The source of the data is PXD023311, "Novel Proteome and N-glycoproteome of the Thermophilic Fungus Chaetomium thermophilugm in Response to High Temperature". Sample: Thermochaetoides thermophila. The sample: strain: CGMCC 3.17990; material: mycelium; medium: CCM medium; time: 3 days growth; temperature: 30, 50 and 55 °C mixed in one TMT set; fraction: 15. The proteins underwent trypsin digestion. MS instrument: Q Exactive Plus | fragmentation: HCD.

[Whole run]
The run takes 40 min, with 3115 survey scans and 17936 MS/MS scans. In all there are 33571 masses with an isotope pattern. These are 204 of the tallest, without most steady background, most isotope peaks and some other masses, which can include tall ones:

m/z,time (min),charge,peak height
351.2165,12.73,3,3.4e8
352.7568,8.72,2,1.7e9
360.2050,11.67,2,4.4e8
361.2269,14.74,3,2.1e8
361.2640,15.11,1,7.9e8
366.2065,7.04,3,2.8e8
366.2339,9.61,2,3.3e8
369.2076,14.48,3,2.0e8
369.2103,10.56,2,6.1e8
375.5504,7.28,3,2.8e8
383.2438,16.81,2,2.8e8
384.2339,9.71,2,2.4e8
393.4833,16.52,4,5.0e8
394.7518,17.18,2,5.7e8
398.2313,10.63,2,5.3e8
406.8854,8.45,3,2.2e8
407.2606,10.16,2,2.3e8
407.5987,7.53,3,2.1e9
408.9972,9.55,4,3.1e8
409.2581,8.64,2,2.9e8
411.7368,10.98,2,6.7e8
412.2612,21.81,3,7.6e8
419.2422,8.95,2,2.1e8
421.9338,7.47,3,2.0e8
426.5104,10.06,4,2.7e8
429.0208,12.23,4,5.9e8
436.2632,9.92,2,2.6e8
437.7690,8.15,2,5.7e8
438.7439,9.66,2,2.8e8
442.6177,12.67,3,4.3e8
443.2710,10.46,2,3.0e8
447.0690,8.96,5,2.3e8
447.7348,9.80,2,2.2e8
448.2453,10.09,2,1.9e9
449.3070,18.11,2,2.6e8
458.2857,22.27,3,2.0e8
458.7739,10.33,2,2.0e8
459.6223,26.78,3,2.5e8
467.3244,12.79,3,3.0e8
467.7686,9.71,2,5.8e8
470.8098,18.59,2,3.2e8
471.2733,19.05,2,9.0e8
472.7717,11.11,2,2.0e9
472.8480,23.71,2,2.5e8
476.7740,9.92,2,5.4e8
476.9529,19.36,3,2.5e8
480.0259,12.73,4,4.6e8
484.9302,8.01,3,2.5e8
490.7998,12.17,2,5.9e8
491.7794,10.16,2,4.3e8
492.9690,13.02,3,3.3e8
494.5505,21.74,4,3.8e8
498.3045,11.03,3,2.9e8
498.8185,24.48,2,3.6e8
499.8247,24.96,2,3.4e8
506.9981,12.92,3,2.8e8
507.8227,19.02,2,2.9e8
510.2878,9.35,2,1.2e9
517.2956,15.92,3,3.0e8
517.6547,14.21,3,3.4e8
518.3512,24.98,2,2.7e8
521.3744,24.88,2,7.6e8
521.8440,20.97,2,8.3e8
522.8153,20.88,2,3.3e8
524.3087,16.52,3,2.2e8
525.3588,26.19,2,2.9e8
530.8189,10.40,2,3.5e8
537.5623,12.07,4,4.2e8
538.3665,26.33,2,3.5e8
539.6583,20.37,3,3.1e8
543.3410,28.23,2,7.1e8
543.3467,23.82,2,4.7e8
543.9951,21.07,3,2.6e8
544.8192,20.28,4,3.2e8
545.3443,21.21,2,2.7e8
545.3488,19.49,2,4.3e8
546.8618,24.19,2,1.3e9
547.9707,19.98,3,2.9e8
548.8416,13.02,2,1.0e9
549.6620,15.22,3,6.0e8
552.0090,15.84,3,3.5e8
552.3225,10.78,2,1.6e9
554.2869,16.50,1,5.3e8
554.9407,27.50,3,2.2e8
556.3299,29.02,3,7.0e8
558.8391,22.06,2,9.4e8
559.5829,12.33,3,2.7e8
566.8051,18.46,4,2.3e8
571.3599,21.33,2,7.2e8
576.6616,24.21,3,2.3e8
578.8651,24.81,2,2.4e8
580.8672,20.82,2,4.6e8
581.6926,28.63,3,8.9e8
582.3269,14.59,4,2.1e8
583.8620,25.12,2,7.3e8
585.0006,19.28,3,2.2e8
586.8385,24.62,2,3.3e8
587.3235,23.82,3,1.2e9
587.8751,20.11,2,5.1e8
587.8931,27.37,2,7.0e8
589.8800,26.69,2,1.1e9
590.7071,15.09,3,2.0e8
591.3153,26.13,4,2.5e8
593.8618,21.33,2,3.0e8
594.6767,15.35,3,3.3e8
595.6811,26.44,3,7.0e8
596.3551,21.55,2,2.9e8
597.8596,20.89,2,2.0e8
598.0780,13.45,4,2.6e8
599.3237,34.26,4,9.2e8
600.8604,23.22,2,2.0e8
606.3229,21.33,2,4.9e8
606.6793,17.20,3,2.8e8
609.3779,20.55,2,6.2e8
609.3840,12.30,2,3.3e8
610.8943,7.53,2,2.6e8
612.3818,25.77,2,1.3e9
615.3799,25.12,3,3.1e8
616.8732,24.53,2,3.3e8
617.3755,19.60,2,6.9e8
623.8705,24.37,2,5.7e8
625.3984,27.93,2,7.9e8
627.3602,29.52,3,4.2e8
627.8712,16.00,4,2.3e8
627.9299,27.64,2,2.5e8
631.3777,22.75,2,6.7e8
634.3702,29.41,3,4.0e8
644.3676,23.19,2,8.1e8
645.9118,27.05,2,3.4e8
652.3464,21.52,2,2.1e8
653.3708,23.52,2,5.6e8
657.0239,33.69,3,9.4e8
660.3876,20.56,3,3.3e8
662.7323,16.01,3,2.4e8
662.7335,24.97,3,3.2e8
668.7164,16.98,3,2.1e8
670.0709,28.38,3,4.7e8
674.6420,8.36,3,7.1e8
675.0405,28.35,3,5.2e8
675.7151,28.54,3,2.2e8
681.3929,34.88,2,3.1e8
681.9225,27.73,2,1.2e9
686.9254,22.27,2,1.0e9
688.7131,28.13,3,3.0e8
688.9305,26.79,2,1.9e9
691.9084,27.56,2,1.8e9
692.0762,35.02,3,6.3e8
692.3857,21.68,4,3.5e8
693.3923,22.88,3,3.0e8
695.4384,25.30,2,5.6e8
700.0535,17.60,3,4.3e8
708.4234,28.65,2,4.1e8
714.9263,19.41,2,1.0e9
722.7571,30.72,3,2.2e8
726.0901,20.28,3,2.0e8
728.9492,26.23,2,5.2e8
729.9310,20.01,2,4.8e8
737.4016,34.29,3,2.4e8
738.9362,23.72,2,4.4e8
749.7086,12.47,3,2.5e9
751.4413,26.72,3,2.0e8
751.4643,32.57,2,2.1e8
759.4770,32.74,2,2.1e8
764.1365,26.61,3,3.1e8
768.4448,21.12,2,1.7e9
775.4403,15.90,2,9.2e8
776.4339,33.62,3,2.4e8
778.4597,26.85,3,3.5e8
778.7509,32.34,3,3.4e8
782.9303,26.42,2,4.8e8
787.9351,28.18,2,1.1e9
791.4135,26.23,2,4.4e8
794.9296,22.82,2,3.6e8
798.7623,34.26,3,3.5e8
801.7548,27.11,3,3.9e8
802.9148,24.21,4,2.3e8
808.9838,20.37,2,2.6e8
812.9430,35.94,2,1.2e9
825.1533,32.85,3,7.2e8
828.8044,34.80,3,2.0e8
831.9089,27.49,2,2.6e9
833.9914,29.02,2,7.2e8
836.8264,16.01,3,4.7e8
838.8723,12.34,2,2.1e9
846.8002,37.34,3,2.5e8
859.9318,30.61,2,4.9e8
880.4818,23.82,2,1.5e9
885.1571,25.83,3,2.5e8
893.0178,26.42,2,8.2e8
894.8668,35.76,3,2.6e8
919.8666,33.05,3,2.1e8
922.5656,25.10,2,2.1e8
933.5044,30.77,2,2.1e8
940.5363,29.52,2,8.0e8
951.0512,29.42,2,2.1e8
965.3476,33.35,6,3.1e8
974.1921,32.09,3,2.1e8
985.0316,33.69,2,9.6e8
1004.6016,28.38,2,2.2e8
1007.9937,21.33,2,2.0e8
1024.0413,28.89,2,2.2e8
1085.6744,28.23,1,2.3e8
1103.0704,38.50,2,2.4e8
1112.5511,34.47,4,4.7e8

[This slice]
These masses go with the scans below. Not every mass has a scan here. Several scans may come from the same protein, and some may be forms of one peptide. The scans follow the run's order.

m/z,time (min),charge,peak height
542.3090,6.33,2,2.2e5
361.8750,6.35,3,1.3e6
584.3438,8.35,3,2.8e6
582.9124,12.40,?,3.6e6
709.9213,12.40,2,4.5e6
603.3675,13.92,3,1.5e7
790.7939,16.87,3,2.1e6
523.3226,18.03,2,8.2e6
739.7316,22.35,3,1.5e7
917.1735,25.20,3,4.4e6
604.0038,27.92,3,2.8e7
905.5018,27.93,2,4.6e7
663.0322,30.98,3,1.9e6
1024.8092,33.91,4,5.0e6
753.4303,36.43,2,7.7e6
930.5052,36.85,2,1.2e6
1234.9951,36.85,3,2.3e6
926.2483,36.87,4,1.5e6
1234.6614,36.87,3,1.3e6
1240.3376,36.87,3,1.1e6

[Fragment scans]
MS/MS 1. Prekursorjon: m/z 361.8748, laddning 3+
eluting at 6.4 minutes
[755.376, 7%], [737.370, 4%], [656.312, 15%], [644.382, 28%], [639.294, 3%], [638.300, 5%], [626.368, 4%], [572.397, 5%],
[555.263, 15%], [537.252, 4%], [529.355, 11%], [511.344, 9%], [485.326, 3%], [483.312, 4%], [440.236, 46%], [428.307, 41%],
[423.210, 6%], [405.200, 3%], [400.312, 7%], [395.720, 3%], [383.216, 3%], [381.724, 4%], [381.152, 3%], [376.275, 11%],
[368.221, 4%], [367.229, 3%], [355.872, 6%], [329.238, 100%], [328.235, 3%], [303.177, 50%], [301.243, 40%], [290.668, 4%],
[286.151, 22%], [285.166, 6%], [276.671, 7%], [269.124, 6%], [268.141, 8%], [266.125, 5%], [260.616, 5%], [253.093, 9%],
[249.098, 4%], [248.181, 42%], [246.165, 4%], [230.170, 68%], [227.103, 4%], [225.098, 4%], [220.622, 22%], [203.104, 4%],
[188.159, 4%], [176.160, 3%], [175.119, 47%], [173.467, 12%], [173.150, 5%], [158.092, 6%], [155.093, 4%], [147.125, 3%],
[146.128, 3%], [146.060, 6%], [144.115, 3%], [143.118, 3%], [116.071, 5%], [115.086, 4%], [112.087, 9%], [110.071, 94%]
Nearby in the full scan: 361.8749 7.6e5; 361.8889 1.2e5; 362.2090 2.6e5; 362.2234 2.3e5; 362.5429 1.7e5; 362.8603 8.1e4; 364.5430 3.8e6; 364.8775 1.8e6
Likeliest peptide: [TMT6plex]-VVTDHQR
Probability correct: 0.99
Other possibilities: none in contention
Peak identities: 110.071 imm H | 112.087 imm R-NH3 | 158.092 y(1)-NH3 | 175.119 y(1) | 220.622 y(3)^2+ | 225.098 int. DH-CO | 230.170 tag ion | 253.093 int. DH | 266.125 int. HQ | 285.166 y(2)-H2O | 286.151 y(2)-NH3 | 301.243 a(1) | 303.177 y(2) | 329.238 b(1) | 355.872 parent-H2O^3+ | 381.152 int. DHQ | 400.312 a(2) | 423.210 y(3)-NH3 | 428.307 b(2) | 440.236 y(3) | 511.344 b(3)-H2O | 529.355 b(3) | 537.252 y(4)-H2O | 555.263 y(4) | 626.368 b(4)-H2O | 638.300 y(5)-H2O | 644.382 b(4) | 656.312 y(5) | 737.370 y(6)-H2O | 755.376 y(6)

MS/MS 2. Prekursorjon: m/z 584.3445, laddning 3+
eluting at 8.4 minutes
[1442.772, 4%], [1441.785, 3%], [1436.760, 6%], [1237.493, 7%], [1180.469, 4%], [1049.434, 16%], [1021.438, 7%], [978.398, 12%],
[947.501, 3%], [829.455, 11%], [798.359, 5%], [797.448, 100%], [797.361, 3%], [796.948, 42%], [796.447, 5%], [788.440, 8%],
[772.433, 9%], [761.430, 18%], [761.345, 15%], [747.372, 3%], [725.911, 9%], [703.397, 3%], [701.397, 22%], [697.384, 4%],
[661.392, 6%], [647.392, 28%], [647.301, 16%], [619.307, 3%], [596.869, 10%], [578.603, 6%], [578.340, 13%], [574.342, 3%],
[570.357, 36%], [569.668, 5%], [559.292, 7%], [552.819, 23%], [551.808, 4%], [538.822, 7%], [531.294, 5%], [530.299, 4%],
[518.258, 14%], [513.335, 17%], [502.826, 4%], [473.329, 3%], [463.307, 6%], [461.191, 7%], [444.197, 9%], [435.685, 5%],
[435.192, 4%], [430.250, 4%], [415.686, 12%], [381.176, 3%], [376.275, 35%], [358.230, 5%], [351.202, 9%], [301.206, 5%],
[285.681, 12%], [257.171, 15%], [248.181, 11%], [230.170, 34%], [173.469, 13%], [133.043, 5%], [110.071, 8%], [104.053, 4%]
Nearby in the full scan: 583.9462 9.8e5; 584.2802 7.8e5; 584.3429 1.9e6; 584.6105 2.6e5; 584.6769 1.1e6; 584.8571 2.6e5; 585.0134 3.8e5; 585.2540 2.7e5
Likeliest peptide: [TMT6plex]-AEESTK[TMT6plex]PSSK[TMT6plex]
Probability correct: 0.99
Other possibilities: none in contention
Peak identities: 230.170 tag ion | 301.206 b(1) | 376.275 y(1) | 430.250 b(2) | 463.307 y(2) | 502.826 y(5)^2+ | 531.294 a(3) | 552.819 b(6)^2+ | 559.292 b(3) | 578.340 parent-H2O^3+ | 596.869 y(7)^2+ | 647.392 y(4) | 661.392 y(8)^2+ | 725.911 y(9)^2+ | 747.372 b(5)

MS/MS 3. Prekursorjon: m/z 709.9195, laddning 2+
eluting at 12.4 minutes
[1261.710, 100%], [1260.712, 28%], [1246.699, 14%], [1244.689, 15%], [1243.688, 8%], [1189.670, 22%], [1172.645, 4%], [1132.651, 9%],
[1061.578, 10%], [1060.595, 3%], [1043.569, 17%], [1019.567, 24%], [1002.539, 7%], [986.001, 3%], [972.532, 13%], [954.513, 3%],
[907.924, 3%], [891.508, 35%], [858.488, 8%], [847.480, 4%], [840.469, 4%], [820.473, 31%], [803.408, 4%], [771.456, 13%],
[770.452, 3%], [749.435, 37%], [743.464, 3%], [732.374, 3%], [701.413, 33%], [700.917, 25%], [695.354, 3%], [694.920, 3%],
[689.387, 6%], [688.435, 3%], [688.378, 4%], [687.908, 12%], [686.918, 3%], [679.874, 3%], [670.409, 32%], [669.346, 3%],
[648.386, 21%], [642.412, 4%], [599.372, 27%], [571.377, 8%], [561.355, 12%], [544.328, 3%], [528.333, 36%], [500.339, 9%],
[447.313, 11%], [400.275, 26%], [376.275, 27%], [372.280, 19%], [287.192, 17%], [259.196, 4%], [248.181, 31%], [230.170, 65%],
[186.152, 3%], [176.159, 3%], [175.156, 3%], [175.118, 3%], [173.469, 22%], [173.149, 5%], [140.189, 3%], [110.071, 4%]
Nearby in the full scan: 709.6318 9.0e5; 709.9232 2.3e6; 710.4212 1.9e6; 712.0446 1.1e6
Likeliest peptide: [TMT6plex]-GLQAATSNAK[TMT6plex]
Probability correct: 0.99
Other possibilities: none in contention
Peak identities: 230.170 tag ion | 259.196 a(1) | 287.192 b(1) | 372.280 a(2) | 376.275 y(1) | 400.275 b(2) | 447.313 y(2) | 500.339 a(3) | 528.333 b(3) | 544.328 y(3)-NH3 | 561.355 y(3) | 571.377 a(4) | 599.372 b(4) | 642.412 a(5) | 648.386 y(4) | 670.409 b(5) | 700.917 parent-H2O^2+ | 701.413 parent-NH3^2+ | 743.464 a(6) | 749.435 y(5) | 771.456 b(6) | 820.473 y(6) | 840.469 b(7)-H2O | 858.488 b(7) | 891.508 y(7) | 954.513 b(8)-H2O | 972.532 b(8) | 1002.539 y(8)-NH3 | 1019.567 y(8) | 1043.569 b(9) | 1132.651 y(9)

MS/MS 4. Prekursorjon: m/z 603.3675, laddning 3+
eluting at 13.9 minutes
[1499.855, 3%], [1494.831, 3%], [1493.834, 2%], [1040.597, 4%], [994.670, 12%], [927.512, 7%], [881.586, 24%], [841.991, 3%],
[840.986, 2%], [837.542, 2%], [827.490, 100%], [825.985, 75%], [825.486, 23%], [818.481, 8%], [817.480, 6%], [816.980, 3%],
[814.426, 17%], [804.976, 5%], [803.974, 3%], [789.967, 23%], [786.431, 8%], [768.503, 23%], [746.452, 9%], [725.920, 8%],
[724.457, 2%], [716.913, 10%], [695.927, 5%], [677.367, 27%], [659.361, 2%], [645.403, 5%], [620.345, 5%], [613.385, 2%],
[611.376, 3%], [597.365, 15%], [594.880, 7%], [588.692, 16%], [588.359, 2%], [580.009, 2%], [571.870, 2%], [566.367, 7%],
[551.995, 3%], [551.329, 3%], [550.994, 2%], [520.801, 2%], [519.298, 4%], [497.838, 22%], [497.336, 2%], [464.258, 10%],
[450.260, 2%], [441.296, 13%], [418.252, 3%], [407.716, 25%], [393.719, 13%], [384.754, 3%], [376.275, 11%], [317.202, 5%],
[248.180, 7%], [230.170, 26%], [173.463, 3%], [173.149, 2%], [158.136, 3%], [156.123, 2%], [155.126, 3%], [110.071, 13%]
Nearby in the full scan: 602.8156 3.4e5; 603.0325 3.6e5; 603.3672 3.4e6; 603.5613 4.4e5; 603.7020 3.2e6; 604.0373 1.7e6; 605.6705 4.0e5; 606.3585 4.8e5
Likeliest peptide: no confident match

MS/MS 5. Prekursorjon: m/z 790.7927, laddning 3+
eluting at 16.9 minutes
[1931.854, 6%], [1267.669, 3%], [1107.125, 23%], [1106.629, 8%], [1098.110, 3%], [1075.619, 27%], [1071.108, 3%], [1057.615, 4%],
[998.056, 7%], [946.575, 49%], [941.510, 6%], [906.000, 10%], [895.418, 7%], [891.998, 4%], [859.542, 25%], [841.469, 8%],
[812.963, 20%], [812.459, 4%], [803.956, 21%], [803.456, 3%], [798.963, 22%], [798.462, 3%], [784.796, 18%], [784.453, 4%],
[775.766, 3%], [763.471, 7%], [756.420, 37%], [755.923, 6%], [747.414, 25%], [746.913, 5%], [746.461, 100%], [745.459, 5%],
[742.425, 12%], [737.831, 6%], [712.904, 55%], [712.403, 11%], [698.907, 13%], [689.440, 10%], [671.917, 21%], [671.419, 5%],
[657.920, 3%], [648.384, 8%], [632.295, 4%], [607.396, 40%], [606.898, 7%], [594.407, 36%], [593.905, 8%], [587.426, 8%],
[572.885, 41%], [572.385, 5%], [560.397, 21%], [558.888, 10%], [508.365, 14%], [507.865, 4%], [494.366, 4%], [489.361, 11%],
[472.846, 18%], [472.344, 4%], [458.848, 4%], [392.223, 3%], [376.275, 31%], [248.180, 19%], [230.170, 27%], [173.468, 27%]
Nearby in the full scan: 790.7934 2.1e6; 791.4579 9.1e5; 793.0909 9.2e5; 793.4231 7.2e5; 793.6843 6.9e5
Likeliest peptide: [TMT6plex]-K[TMT6plex]K[TMT6plex]AEC[Trioxidation]ESIGEAIK[TMT6plex]
Probability correct: 0.90
Other possibilities: none in contention
Peak identities: 230.170 tag ion | 376.275 y(1) | 472.846 b(2)^2+ | 489.361 y(2) | 508.365 b(3)^2+ | 560.397 y(3) | 572.885 b(4)^2+ | 587.426 b(1) | 648.384 b(5)^2+ | 689.440 y(4) | 712.904 b(6)^2+ | 746.461 y(5) | 747.414 b(7)-H2O^2+ | 756.420 b(7)^2+ | 784.796 parent-H2O^3+ | 803.956 b(8)-H2O^2+ | 812.963 b(8)^2+ | 841.469 b(9)^2+ | 859.542 y(6) | 906.000 b(10)^2+ | 941.510 b(11)^2+ | 946.575 y(7) | 998.056 b(12)^2+ | 1057.615 y(8)-H2O | 1075.619 y(8)

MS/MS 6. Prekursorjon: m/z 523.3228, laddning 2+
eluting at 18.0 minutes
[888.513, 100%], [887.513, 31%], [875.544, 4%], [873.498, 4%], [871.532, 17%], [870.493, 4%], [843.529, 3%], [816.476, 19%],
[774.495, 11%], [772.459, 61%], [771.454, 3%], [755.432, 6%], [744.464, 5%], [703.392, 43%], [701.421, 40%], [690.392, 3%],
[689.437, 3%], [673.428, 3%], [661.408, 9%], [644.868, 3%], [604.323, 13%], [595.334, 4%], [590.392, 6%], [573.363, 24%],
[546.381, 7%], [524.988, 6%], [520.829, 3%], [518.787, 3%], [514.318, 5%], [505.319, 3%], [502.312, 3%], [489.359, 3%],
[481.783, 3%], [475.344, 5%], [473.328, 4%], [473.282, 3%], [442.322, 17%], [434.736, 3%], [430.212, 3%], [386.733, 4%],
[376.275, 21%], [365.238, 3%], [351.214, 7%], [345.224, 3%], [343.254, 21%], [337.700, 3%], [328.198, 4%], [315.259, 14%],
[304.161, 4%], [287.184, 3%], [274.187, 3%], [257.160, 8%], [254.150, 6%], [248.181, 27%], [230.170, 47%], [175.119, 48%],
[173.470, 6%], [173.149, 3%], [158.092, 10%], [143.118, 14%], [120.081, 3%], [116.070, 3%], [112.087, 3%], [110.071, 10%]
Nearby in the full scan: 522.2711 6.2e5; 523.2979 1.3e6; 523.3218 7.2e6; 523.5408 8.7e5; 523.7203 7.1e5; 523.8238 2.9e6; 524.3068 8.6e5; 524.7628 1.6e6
Likeliest peptide: [TMT6plex]-IVMQAVR
Probability correct: 0.99
Other possibilities: none in contention
Peak identities: 112.087 imm R-NH3 | 158.092 y(1)-NH3 | 175.119 y(1) | 230.170 tag ion | 257.160 y(2)-NH3 | 274.187 y(2) | 315.259 a(1) | 328.198 y(3)-NH3 | 343.254 b(1) | 345.224 y(3) | 430.212 int. VMQA | 442.322 b(2) | 473.282 y(4) | 514.318 parent-H2O^2+ | 573.363 b(3) | 604.323 y(5) | 673.428 a(4) | 701.421 b(4) | 703.392 y(6) | 744.464 a(5) | 755.432 b(5)-NH3 | 772.459 b(5) | 843.529 a(6) | 871.532 b(6)

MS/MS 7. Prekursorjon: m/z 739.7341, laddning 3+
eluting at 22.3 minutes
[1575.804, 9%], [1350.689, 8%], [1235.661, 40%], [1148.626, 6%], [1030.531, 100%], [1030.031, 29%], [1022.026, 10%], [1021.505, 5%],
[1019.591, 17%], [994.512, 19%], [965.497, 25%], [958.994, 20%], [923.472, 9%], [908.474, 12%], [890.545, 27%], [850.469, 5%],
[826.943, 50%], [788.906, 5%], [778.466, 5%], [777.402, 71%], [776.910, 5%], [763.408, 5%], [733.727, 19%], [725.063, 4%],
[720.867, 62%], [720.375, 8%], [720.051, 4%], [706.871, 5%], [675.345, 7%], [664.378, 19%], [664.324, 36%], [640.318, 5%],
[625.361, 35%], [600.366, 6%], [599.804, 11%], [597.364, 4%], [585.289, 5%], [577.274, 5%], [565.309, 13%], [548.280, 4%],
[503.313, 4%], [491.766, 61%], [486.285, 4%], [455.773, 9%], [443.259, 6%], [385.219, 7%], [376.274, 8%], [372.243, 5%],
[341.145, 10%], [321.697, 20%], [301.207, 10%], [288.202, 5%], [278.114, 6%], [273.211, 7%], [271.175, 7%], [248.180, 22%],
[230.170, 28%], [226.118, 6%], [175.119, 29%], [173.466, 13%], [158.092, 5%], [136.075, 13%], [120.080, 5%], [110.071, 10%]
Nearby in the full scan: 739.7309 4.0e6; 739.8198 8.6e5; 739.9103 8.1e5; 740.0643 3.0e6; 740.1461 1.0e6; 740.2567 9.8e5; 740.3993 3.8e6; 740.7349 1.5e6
Likeliest peptide: [TMT6plex]-AAGGRPQDSEELIVYNLR
Probability correct: 0.99
Other possibilities: none in contention
Peak identities: 136.075 imm Y | 158.092 y(1)-NH3 | 175.119 y(1) | 226.118 int. PQ | 230.170 tag ion | 271.175 y(2)-NH3 | 273.211 a(1) | 278.114 int. YN | 288.202 y(2) | 301.207 b(1) | 321.697 b(5)^2+ | 341.145 int. PQD | 372.243 b(2) | 385.219 y(3)-NH3 | 486.285 b(4) | 491.766 b(8)^2+ | 548.280 y(4)-NH3 | 565.309 y(4) | 599.804 b(10)^2+ | 625.361 b(5)-NH3 | 664.324 b(11)^2+ | 664.378 y(5) | 720.867 b(12)^2+ | 733.727 parent-H2O^3+ | 777.402 b(13)^2+ | 826.943 b(14)^2+ | 850.469 b(7)-NH3 | 890.545 y(7) | 908.474 b(15)^2+ | 923.472 y(16)^2+ | 958.994 y(17)^2+ | 965.497 b(16)^2+ | 1019.591 y(8) | 1148.626 y(9) | 1235.661 y(10) | 1350.689 y(11) | 1575.804 y(13)

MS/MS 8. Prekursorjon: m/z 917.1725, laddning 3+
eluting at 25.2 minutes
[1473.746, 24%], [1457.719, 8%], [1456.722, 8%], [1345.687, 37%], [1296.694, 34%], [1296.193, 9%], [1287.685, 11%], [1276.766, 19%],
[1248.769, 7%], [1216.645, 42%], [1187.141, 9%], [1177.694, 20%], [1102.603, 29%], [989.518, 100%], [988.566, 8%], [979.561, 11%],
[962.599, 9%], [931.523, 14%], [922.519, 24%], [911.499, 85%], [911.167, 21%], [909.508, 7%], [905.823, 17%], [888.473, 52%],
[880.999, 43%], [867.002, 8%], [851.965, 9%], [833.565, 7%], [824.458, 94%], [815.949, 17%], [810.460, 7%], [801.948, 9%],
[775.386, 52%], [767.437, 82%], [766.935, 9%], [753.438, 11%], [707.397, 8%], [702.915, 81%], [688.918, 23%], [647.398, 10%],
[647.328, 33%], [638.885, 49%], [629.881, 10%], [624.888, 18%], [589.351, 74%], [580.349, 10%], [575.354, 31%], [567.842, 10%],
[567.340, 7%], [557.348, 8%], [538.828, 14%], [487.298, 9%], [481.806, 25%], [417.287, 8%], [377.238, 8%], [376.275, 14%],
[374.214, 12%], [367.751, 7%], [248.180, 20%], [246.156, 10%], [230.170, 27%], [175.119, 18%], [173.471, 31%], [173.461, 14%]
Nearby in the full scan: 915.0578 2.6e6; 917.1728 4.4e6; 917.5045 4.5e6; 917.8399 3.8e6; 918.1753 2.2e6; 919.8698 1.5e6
Likeliest peptide: [TMT6plex]-FK[TMT6plex]VEGGTVQENLTLQC[Carbamidomethyl]LQAR
Probability correct: 0.99
Other possibilities: none in contention
Peak identities: 175.119 y(1) | 230.170 tag ion | 246.156 y(2) | 367.751 b(2)^2+ | 374.214 y(3) | 377.238 b(1) | 417.287 b(3)^2+ | 481.806 b(4)^2+ | 487.298 y(4) | 538.828 b(6)^2+ | 580.349 b(7)-H2O^2+ | 589.351 b(7)^2+ | 629.881 b(8)-H2O^2+ | 638.885 b(8)^2+ | 647.328 y(5) | 702.915 b(9)^2+ | 767.437 b(10)^2+ | 775.386 y(6) | 815.949 b(11)-NH3^2+ | 824.458 b(11)^2+ | 833.565 b(3) | 880.999 b(12)^2+ | 888.473 y(7) | 911.167 parent-H2O^3+ | 911.499 parent-NH3^3+ | 922.519 b(13)-H2O^2+ | 931.523 b(13)^2+ | 962.599 b(4) | 979.561 b(14)-NH3^2+ | 989.518 y(8) | 1102.603 y(9) | 1177.694 b(7) | 1187.141 y(19)^2+ | 1216.645 y(10) | 1248.769 a(8) | 1276.766 b(8) | 1345.687 y(11) | 1456.722 y(12)-NH3 | 1457.719 y(12)-NH3 13C | 1473.746 y(12)

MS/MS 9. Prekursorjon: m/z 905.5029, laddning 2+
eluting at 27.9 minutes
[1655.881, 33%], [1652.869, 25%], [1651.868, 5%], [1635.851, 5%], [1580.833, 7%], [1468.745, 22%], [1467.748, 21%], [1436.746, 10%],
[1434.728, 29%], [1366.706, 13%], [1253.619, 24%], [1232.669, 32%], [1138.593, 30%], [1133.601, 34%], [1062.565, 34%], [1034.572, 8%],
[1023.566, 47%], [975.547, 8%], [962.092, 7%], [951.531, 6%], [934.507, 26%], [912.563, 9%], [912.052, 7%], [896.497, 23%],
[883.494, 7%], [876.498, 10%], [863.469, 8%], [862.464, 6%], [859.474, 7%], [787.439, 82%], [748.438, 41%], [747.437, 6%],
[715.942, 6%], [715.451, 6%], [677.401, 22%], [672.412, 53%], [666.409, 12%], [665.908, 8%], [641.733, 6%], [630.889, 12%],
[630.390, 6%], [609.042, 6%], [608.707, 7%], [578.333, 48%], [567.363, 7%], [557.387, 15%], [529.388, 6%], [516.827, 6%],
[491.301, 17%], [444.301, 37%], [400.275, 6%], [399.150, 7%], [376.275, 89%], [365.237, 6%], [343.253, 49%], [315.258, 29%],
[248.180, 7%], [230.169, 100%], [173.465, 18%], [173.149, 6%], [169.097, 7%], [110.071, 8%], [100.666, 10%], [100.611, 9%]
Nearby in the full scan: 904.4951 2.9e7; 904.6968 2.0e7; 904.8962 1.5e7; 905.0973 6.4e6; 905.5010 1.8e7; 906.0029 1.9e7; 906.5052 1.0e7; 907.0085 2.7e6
Likeliest peptide: [TMT6plex]-LTIDDFQAVSDK[TMT6plex]
Probability correct: 0.99
Other possibilities: none in contention
Peak identities: 230.169 tag ion | 315.258 a(1) | 343.253 b(1) | 376.275 y(1) | 444.301 b(2) | 491.301 y(2) | 529.388 a(3) | 557.387 b(3) | 578.333 y(3) | 672.412 b(4) | 677.401 y(4) | 748.438 y(5) | 787.439 b(5) | 859.474 y(6)-NH3 | 876.498 y(6) | 896.497 parent-H2O^2+ | 934.507 b(6) | 1023.566 y(7) | 1034.572 a(7) | 1062.565 b(7) | 1133.601 b(8) | 1138.593 y(8) | 1232.669 b(9) | 1253.619 y(9) | 1366.706 y(10) | 1434.728 b(11) | 1467.748 y(11) | 1468.745 y(11) 13C

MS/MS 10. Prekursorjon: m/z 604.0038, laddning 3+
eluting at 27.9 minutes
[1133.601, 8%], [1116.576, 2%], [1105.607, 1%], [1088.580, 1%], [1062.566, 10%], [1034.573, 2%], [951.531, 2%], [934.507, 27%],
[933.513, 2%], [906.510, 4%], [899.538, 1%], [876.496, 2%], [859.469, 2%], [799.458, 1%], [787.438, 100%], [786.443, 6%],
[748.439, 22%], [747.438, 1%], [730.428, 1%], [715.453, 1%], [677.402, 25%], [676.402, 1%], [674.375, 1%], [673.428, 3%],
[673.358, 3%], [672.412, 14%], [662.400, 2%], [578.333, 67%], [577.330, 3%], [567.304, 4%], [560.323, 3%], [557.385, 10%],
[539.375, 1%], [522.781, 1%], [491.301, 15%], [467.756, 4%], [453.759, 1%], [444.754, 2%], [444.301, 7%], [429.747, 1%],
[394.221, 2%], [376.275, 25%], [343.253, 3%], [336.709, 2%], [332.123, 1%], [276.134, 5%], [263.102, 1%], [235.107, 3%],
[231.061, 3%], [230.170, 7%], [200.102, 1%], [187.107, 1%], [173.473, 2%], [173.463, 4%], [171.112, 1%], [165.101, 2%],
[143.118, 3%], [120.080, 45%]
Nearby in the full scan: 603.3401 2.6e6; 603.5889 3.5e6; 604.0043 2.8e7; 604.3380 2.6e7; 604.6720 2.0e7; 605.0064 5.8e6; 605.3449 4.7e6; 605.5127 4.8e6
Same neutral mass as scan 9, in a different charge state and at about the same time. Shared peaks include that scan's b(7), b(8), y(1), y(2), y(3), y(4), y(5) and y(6).
Likeliest peptide: [TMT6plex]-LTIDDFQAVSDK[TMT6plex]
Probability correct: 0.99
Other possibilities: none in contention
Peak identities: 120.080 imm F | 143.118 int. AV-CO | 171.112 int. AV | 187.107 int. VS | 200.102 int. QA | 230.170 tag ion | 231.061 int. DD | 235.107 int. DF-CO | 263.102 int. DF | 276.134 int. FQ | 343.253 b(1) | 376.275 y(1) | 429.747 y(6)-H2O^2+ | 444.301 b(2) | 491.301 y(2) | 539.375 b(3)-H2O | 557.385 b(3) | 560.323 y(3)-H2O | 578.333 y(3) | 672.412 b(4) | 677.402 y(4) | 730.428 y(5)-H2O | 748.439 y(5) | 787.438 b(5) | 859.469 y(6)-NH3 | 876.496 y(6) | 906.510 a(6) | 934.507 b(6) | 1034.573 a(7) | 1062.566 b(7) | 1105.607 a(8) | 1116.576 b(8)-NH3 | 1133.601 b(8)

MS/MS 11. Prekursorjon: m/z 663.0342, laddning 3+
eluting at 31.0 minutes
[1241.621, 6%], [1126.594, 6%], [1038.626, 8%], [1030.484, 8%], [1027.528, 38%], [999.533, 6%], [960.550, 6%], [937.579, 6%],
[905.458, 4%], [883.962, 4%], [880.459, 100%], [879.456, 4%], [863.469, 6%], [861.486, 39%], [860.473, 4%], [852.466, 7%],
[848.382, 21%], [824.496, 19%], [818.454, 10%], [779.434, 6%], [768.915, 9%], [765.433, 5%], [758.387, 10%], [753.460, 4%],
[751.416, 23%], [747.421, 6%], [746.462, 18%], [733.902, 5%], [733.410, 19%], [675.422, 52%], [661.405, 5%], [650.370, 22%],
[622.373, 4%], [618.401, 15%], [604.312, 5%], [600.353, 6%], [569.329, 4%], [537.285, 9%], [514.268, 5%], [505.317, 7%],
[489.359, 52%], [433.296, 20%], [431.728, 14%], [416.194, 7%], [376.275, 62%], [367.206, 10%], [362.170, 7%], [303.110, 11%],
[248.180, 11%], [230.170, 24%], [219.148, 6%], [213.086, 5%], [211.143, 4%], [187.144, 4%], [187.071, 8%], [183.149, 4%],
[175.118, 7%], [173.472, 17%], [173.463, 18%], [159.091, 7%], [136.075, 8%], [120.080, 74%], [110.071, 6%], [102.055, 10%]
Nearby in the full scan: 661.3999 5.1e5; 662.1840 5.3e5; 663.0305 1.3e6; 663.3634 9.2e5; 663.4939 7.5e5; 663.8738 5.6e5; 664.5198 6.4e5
Likeliest peptide: [TMT6plex]-SYGLTEFVDAGELK[TMT6plex]
Probability correct: 0.90
Other possibilities: none in contention
Peak identities: 102.055 imm E | 120.080 imm F | 136.075 imm Y | 187.071 int. DA | 230.170 tag ion | 362.170 int. FVD | 376.275 y(1) | 489.359 y(2) | 537.285 b(3) | 618.401 y(3) | 622.373 a(4) | 650.370 b(4) | 675.422 y(4) | 733.410 b(5)-H2O | 746.462 y(5) | 751.416 b(5) | 852.466 a(6) | 861.486 y(6) | 880.459 b(6) | 960.550 y(7) | 999.533 a(7) | 1027.528 b(7) | 1126.594 b(8) | 1241.621 b(9)

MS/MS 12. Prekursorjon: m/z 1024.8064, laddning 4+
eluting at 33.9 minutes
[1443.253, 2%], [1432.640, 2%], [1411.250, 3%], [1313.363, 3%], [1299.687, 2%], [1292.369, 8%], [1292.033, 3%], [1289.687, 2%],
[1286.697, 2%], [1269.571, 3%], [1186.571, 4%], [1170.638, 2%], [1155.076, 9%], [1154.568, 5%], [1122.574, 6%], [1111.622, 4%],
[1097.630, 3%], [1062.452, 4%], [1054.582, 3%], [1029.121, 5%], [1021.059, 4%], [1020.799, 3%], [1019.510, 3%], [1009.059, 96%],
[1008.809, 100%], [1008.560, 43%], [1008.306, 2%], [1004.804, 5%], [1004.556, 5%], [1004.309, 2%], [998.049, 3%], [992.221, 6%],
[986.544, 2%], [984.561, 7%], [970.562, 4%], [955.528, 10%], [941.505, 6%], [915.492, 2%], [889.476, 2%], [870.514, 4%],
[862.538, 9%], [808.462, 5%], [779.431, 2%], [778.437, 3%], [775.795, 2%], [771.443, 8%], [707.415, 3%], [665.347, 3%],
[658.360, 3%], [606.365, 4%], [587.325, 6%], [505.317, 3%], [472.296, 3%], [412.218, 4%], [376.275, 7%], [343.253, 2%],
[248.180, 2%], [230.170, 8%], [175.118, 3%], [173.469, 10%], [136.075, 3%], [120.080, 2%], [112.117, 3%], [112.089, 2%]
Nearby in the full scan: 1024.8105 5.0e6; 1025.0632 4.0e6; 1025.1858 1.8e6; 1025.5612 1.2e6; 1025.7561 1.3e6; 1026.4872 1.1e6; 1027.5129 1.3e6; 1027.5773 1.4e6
Likeliest peptide: no reliable match

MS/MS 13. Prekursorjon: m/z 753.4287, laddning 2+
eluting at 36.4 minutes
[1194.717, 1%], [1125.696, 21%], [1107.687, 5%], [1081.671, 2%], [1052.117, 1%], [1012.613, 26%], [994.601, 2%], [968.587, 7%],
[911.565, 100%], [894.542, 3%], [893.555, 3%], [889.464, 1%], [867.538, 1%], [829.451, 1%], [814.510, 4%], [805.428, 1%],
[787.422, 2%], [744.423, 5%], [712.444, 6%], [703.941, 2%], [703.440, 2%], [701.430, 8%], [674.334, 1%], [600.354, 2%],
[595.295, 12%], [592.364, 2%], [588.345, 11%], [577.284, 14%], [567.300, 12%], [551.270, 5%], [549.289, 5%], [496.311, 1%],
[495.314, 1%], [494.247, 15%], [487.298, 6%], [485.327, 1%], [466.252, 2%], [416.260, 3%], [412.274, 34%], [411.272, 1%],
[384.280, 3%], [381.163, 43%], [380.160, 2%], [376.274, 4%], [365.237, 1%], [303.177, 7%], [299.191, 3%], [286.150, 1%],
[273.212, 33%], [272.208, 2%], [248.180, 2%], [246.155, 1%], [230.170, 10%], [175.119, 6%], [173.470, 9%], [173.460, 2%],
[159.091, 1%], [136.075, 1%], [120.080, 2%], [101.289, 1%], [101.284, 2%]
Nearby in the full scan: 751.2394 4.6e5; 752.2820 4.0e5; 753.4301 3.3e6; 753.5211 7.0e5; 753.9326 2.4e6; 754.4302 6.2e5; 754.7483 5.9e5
Likeliest peptide: [TMT6plex]-C[Trioxidation]LTPLLTALGAR
Probability correct: 0.90
Other possibilities: none in contention
Peak identities: 175.119 y(1) | 230.170 tag ion | 246.155 y(2) | 286.150 y(3)-NH3 | 303.177 y(3) | 381.163 b(1) | 416.260 y(4) | 466.252 a(2) | 487.298 y(5) | 494.247 b(2) | 496.311 int. PLLTA | 567.300 a(3) | 577.284 b(3)-H2O | 588.345 y(6) | 595.295 b(3) | 674.334 b(4)-H2O | 701.430 y(7) | 744.423 parent-H2O^2+ | 787.422 b(5)-H2O | 805.428 b(5) | 814.510 y(8) | 893.555 y(9)-H2O | 894.542 y(9)-NH3 | 911.565 y(9) | 994.601 y(10)-H2O | 1012.613 y(10) | 1107.687 y(11)-H2O | 1125.696 y(11)

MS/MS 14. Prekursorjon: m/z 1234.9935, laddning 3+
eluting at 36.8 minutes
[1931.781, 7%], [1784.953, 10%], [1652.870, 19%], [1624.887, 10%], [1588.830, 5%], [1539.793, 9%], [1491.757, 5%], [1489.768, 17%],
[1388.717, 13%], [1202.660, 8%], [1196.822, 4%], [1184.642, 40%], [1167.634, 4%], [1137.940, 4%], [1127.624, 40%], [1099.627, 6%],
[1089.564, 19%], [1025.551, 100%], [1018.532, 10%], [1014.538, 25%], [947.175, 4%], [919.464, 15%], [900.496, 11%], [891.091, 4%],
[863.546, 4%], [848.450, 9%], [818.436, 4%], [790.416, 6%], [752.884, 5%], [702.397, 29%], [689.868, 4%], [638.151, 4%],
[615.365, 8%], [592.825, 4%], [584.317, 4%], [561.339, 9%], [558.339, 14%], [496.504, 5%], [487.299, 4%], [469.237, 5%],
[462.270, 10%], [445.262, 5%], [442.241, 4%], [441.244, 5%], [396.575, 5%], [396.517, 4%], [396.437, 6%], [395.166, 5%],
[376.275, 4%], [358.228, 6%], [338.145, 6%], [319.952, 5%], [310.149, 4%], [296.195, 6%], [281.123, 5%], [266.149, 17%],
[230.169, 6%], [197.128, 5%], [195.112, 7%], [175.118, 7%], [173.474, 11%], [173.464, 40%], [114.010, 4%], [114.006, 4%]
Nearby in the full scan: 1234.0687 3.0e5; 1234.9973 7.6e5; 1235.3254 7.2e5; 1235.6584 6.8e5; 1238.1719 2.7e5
Likeliest peptide: [TMT6plex]-QSLGSPTNLGPGGSGLPPAPVVTGEIAVETMAQALR selected as M+1
Probability correct: 0.99
Other possibilities: none in contention
Peak identities: 175.118 y(1) | 195.112 int. PP | 197.128 int. PV | 230.169 tag ion | 266.149 int. PPA | 296.195 int. PVV | 358.228 b(1) | 445.262 b(2) | 462.270 int. PPAPV | 469.237 int. PGGSGL | 487.299 y(4) | 558.339 b(3) | 561.339 int. PPAPVV | 592.825 y(11)-H2O^2+ | 615.365 b(4) | 702.397 b(5) | 790.416 y(7) | 900.496 b(7) | 919.464 y(8) | 1014.538 b(8) | 1018.532 y(9) | 1025.551 y(20)^2+ | 1089.564 y(10) | 1099.627 a(9) | 1127.624 b(9) | 1184.642 b(10) | 1202.660 y(11) | 1388.717 y(13) | 1489.768 y(14) | 1539.793 b(15) | 1588.830 y(15) | 1624.887 a(16) | 1652.870 b(16) | 1784.953 y(17)

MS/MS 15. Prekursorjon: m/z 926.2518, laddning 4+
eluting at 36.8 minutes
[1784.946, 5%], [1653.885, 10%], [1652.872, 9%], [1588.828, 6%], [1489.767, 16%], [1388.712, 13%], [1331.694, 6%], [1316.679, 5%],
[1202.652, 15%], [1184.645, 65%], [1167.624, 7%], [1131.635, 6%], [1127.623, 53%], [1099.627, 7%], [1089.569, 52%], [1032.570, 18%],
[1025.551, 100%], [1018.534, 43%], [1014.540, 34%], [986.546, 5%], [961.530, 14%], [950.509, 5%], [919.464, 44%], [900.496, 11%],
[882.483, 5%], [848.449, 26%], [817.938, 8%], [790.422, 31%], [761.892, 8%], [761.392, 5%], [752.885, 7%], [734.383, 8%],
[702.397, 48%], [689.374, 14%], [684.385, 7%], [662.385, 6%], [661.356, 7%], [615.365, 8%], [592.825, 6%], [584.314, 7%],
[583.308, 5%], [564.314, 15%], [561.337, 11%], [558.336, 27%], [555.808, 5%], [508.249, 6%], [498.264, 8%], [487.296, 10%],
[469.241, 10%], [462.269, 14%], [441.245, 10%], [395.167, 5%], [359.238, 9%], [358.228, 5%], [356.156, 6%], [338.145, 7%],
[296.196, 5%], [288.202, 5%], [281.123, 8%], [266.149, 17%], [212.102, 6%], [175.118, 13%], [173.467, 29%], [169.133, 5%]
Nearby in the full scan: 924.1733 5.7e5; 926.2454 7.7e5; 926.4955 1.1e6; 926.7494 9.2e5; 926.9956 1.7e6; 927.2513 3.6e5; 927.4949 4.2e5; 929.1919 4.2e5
Likeliest peptide: [TMT6plex]-QSLGSPTNLGPGGSGLPPAPVVTGEIAVETMAQALR
Probability correct: 0.99
Other possibilities: none in contention
Peak identities: 175.118 y(1) | 212.102 int. GPG | 266.149 int. PPA | 288.202 y(2) | 296.196 int. PVV | 356.156 int. PGGSG | 358.228 b(1) | 359.238 y(3) | 462.269 int. PPAPV | 469.241 int. PGGSGL | 487.296 y(4) | 561.337 int. PPAPVV | 583.308 int. PVVTGE | 592.825 y(11)-H2O^2+ | 615.365 b(4) | 684.385 b(5)-H2O | 689.374 y(6) | 702.397 b(5) | 790.422 y(7) | 882.483 b(7)-H2O | 900.496 b(7) | 919.464 y(8) | 986.546 a(8) | 1014.540 b(8) | 1018.534 y(9) | 1025.551 y(20)^2+ | 1089.569 y(10) | 1099.627 a(9) | 1127.623 b(9) | 1167.624 b(10)-NH3 | 1184.645 b(10) | 1202.652 y(11) | 1331.694 y(12) | 1388.712 y(13) | 1489.767 y(14) | 1588.828 y(15) | 1652.872 b(16) | 1653.885 b(16) 13C | 1784.946 y(17)

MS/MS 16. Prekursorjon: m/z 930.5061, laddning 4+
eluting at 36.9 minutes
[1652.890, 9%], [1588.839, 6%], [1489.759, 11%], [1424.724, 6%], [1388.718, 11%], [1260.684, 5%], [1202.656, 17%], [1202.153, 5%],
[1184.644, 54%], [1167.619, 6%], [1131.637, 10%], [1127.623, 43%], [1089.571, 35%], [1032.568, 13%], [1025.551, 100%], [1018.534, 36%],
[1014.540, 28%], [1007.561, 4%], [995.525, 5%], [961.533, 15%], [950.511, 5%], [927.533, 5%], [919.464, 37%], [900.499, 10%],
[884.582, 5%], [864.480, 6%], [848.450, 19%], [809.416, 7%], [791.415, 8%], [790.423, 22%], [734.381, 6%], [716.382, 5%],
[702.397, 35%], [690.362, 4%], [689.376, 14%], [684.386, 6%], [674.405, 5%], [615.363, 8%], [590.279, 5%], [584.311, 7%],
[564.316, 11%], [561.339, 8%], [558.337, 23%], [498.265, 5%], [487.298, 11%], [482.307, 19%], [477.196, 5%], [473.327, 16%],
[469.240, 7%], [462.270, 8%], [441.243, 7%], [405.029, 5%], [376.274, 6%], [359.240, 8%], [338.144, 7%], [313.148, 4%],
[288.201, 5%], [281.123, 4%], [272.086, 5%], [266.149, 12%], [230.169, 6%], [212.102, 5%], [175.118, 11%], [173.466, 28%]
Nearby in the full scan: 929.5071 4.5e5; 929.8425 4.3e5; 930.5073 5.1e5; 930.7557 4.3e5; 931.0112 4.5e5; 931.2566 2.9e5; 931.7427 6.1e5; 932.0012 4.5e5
Likeliest peptide: [TMT6plex]-QSLGSPTNLGP[Oxidation]GGSGLPPAPVVTGEIAVETMAQALR selected as M+1
Probability correct: 0.85
Other possibilities: none in contention
Peak identities: 175.118 y(1) | 230.169 tag ion | 266.149 int. PPA | 288.201 y(2) | 313.148 int. PTN | 359.240 y(3) | 462.270 int. PPAPV | 487.298 y(4) | 561.339 int. PPAPVV | 615.363 b(4) | 674.405 a(5) | 684.386 b(5)-H2O | 689.376 y(6) | 702.397 b(5) | 790.423 y(7) | 900.499 b(7) | 919.464 y(8) | 1014.540 b(8) | 1018.534 y(9) | 1025.551 y(20)^2+ | 1089.571 y(10) | 1127.623 b(9) | 1167.619 b(10)-NH3 | 1184.644 b(10) | 1202.656 y(11) | 1388.718 y(13) | 1489.759 y(14) | 1588.839 y(15)

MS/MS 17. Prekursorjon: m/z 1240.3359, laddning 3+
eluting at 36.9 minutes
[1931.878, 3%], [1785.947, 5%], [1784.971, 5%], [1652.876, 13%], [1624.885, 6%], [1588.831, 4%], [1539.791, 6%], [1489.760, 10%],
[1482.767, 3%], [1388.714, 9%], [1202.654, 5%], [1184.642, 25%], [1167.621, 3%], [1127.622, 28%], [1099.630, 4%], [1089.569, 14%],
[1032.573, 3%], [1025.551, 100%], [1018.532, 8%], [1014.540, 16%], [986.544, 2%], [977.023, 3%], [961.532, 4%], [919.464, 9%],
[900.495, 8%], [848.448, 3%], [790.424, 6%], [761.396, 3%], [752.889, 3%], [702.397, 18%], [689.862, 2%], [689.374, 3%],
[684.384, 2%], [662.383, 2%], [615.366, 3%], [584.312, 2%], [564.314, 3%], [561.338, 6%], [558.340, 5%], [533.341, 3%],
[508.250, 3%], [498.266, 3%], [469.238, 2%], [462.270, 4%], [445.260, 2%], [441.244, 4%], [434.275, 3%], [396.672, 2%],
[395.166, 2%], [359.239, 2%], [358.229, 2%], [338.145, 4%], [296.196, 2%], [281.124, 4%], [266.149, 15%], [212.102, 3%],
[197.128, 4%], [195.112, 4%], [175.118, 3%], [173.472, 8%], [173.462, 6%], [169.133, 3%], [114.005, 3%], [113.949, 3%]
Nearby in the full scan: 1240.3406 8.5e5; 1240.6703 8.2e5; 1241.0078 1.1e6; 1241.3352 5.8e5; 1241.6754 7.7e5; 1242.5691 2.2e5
Likeliest peptide: [TMT6plex]-QSLGSPTNLGPGGSGLP[Oxidation]PAPVVTGEIAVETMAQALR selected as M+1
Probability correct: 0.70
Other possibilities: [TMT6plex]-QSLGSPTNLGPGGSGLPP[Oxidation]APVVTGEIAVETMAQALR selected as M+1 [0.10]; [TMT6plex]-QSLGSPTNLGP[Oxidation]GGSGLPPAPVVTGEIAVETMAQALR selected as M+1 [0.05]
Peak identities under the best match: 169.133 int. PV-CO | 175.118 y(1) | 197.128 int. PV | 212.102 int. GPG | 266.149 int. PAP | 296.196 int. PVV | 358.229 b(1) | 359.239 y(3) | 445.260 b(2) | 469.238 int. PGGSGL | 558.340 b(3) | 615.366 b(4) | 684.384 b(5)-H2O | 689.374 y(6) | 702.397 b(5) | 790.424 y(7) | 900.495 b(7) | 919.464 y(8) | 977.023 y(19)^2+ | 986.544 a(8) | 1014.540 b(8) | 1018.532 y(9) | 1089.569 y(10) | 1099.630 a(9) | 1127.622 b(9) | 1167.621 b(10)-NH3 | 1184.642 b(10) | 1202.654 y(11) | 1388.714 y(13) | 1482.767 b(14) | 1489.760 y(14) | 1539.791 b(15) | 1588.831 y(15) | 1624.885 a(16) | 1652.876 b(16)

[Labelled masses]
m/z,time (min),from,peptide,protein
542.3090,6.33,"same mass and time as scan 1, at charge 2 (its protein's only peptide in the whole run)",[TMT6plex]-VVTDHQR,Putative sequence-specific DNA binding protein (G0SDI6) (rests on one peptide)
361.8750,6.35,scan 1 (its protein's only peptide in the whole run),[TMT6plex]-VVTDHQR,Putative sequence-specific DNA binding protein (G0SDI6) (rests on one peptide)
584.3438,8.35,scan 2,[TMT6plex]-AEESTK[TMT6plex]PSSK[TMT6plex],Uncharacterized protein (G0SE46)
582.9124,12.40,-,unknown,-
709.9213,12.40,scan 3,[TMT6plex]-GLQAATSNAK[TMT6plex],Glutamine-dependent NAD(+) synthetase (G0SGL2)
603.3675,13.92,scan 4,unknown,-
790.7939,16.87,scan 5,[TMT6plex]-K[TMT6plex]K[TMT6plex]AEC[Trioxidation]ESIGEAIK[TMT6plex],dihydroxy-acid dehydratase (G0SH22)
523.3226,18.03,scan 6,[TMT6plex]-IVMQAVR,Glutamine-dependent NAD(+) synthetase (G0SGL2)
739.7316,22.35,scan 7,[TMT6plex]-AAGGRPQDSEELIVYNLR,D-isomer specific 2-hydroxyacid dehydrogenase NAD-binding domain-containing protein (G0SEP8)
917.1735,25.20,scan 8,[TMT6plex]-FK[TMT6plex]VEGGTVQENLTLQC[Carbamidomethyl]LQAR,Glutamine-dependent NAD(+) synthetase (G0SGL2)
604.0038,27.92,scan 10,[TMT6plex]-LTIDDFQAVSDK[TMT6plex],dihydroxy-acid dehydratase (G0SH22)
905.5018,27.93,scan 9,[TMT6plex]-LTIDDFQAVSDK[TMT6plex],dihydroxy-acid dehydratase (G0SH22)
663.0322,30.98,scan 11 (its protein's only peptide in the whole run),[TMT6plex]-SYGLTEFVDAGELK[TMT6plex],C3H1-type domain-containing protein (G0S2Y3) (rests on one peptide)
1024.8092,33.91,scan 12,unknown,-
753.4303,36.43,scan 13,[TMT6plex]-C[Trioxidation]LTPLLTALGAR,D-isomer specific 2-hydroxyacid dehydrogenase NAD-binding domain-containing protein (G0SEP8)
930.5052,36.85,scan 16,[TMT6plex]-QSLGSPTNLGP[Oxidation]GGSGLPPAPVVTGEIAVETMAQALR selected as M+1,Uncharacterized protein (G0SE46)
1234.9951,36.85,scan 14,[TMT6plex]-QSLGSPTNLGPGGSGLPPAPVVTGEIAVETMAQALR selected as M+1,Uncharacterized protein (G0SE46)
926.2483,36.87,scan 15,[TMT6plex]-QSLGSPTNLGPGGSGLPPAPVVTGEIAVETMAQALR,Uncharacterized protein (G0SE46)
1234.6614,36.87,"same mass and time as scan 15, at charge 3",[TMT6plex]-QSLGSPTNLGPGGSGLPPAPVVTGEIAVETMAQALR,Uncharacterized protein (G0SE46)
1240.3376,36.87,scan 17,[TMT6plex]-QSLGSPTNLGPGGSGLP[Oxidation]PAPVVTGEIAVETMAQALR selected as M+1 (site uncertain),Uncharacterized protein (G0SE46)

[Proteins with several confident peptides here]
- Scans 2, 14, 15, 16 and 17: 2 peptides of Uncharacterized protein (CTHT_0062390, G0SE46, Chaetomium thermophilum). These scans cover residues 57-66 and 334-369 of its 393 residues.
- Scans 3, 6 and 8: 3 peptides of Glutamine-dependent NAD(+) synthetase (CTHT_0066730, G0SGL2, Chaetomium thermophilum). These scans cover residues 231-240, 321-327 and 417-436 of its 665 residues.
- Scans 5, 9 and 10: 2 peptides of dihydroxy-acid dehydratase (CTHT_0068400, G0SH22, Chaetomium thermophilum). These scans cover residues 268-280 and 329-340 of its 605 residues.
- Scans 7 and 13: 2 peptides of D-isomer specific 2-hydroxyacid dehydrogenase NAD-binding domain-containing protein (CTHT_0064520, G0SEP8, Chaetomium thermophilum). These scans cover residues 162-173 and 287-304 of its 316 residues.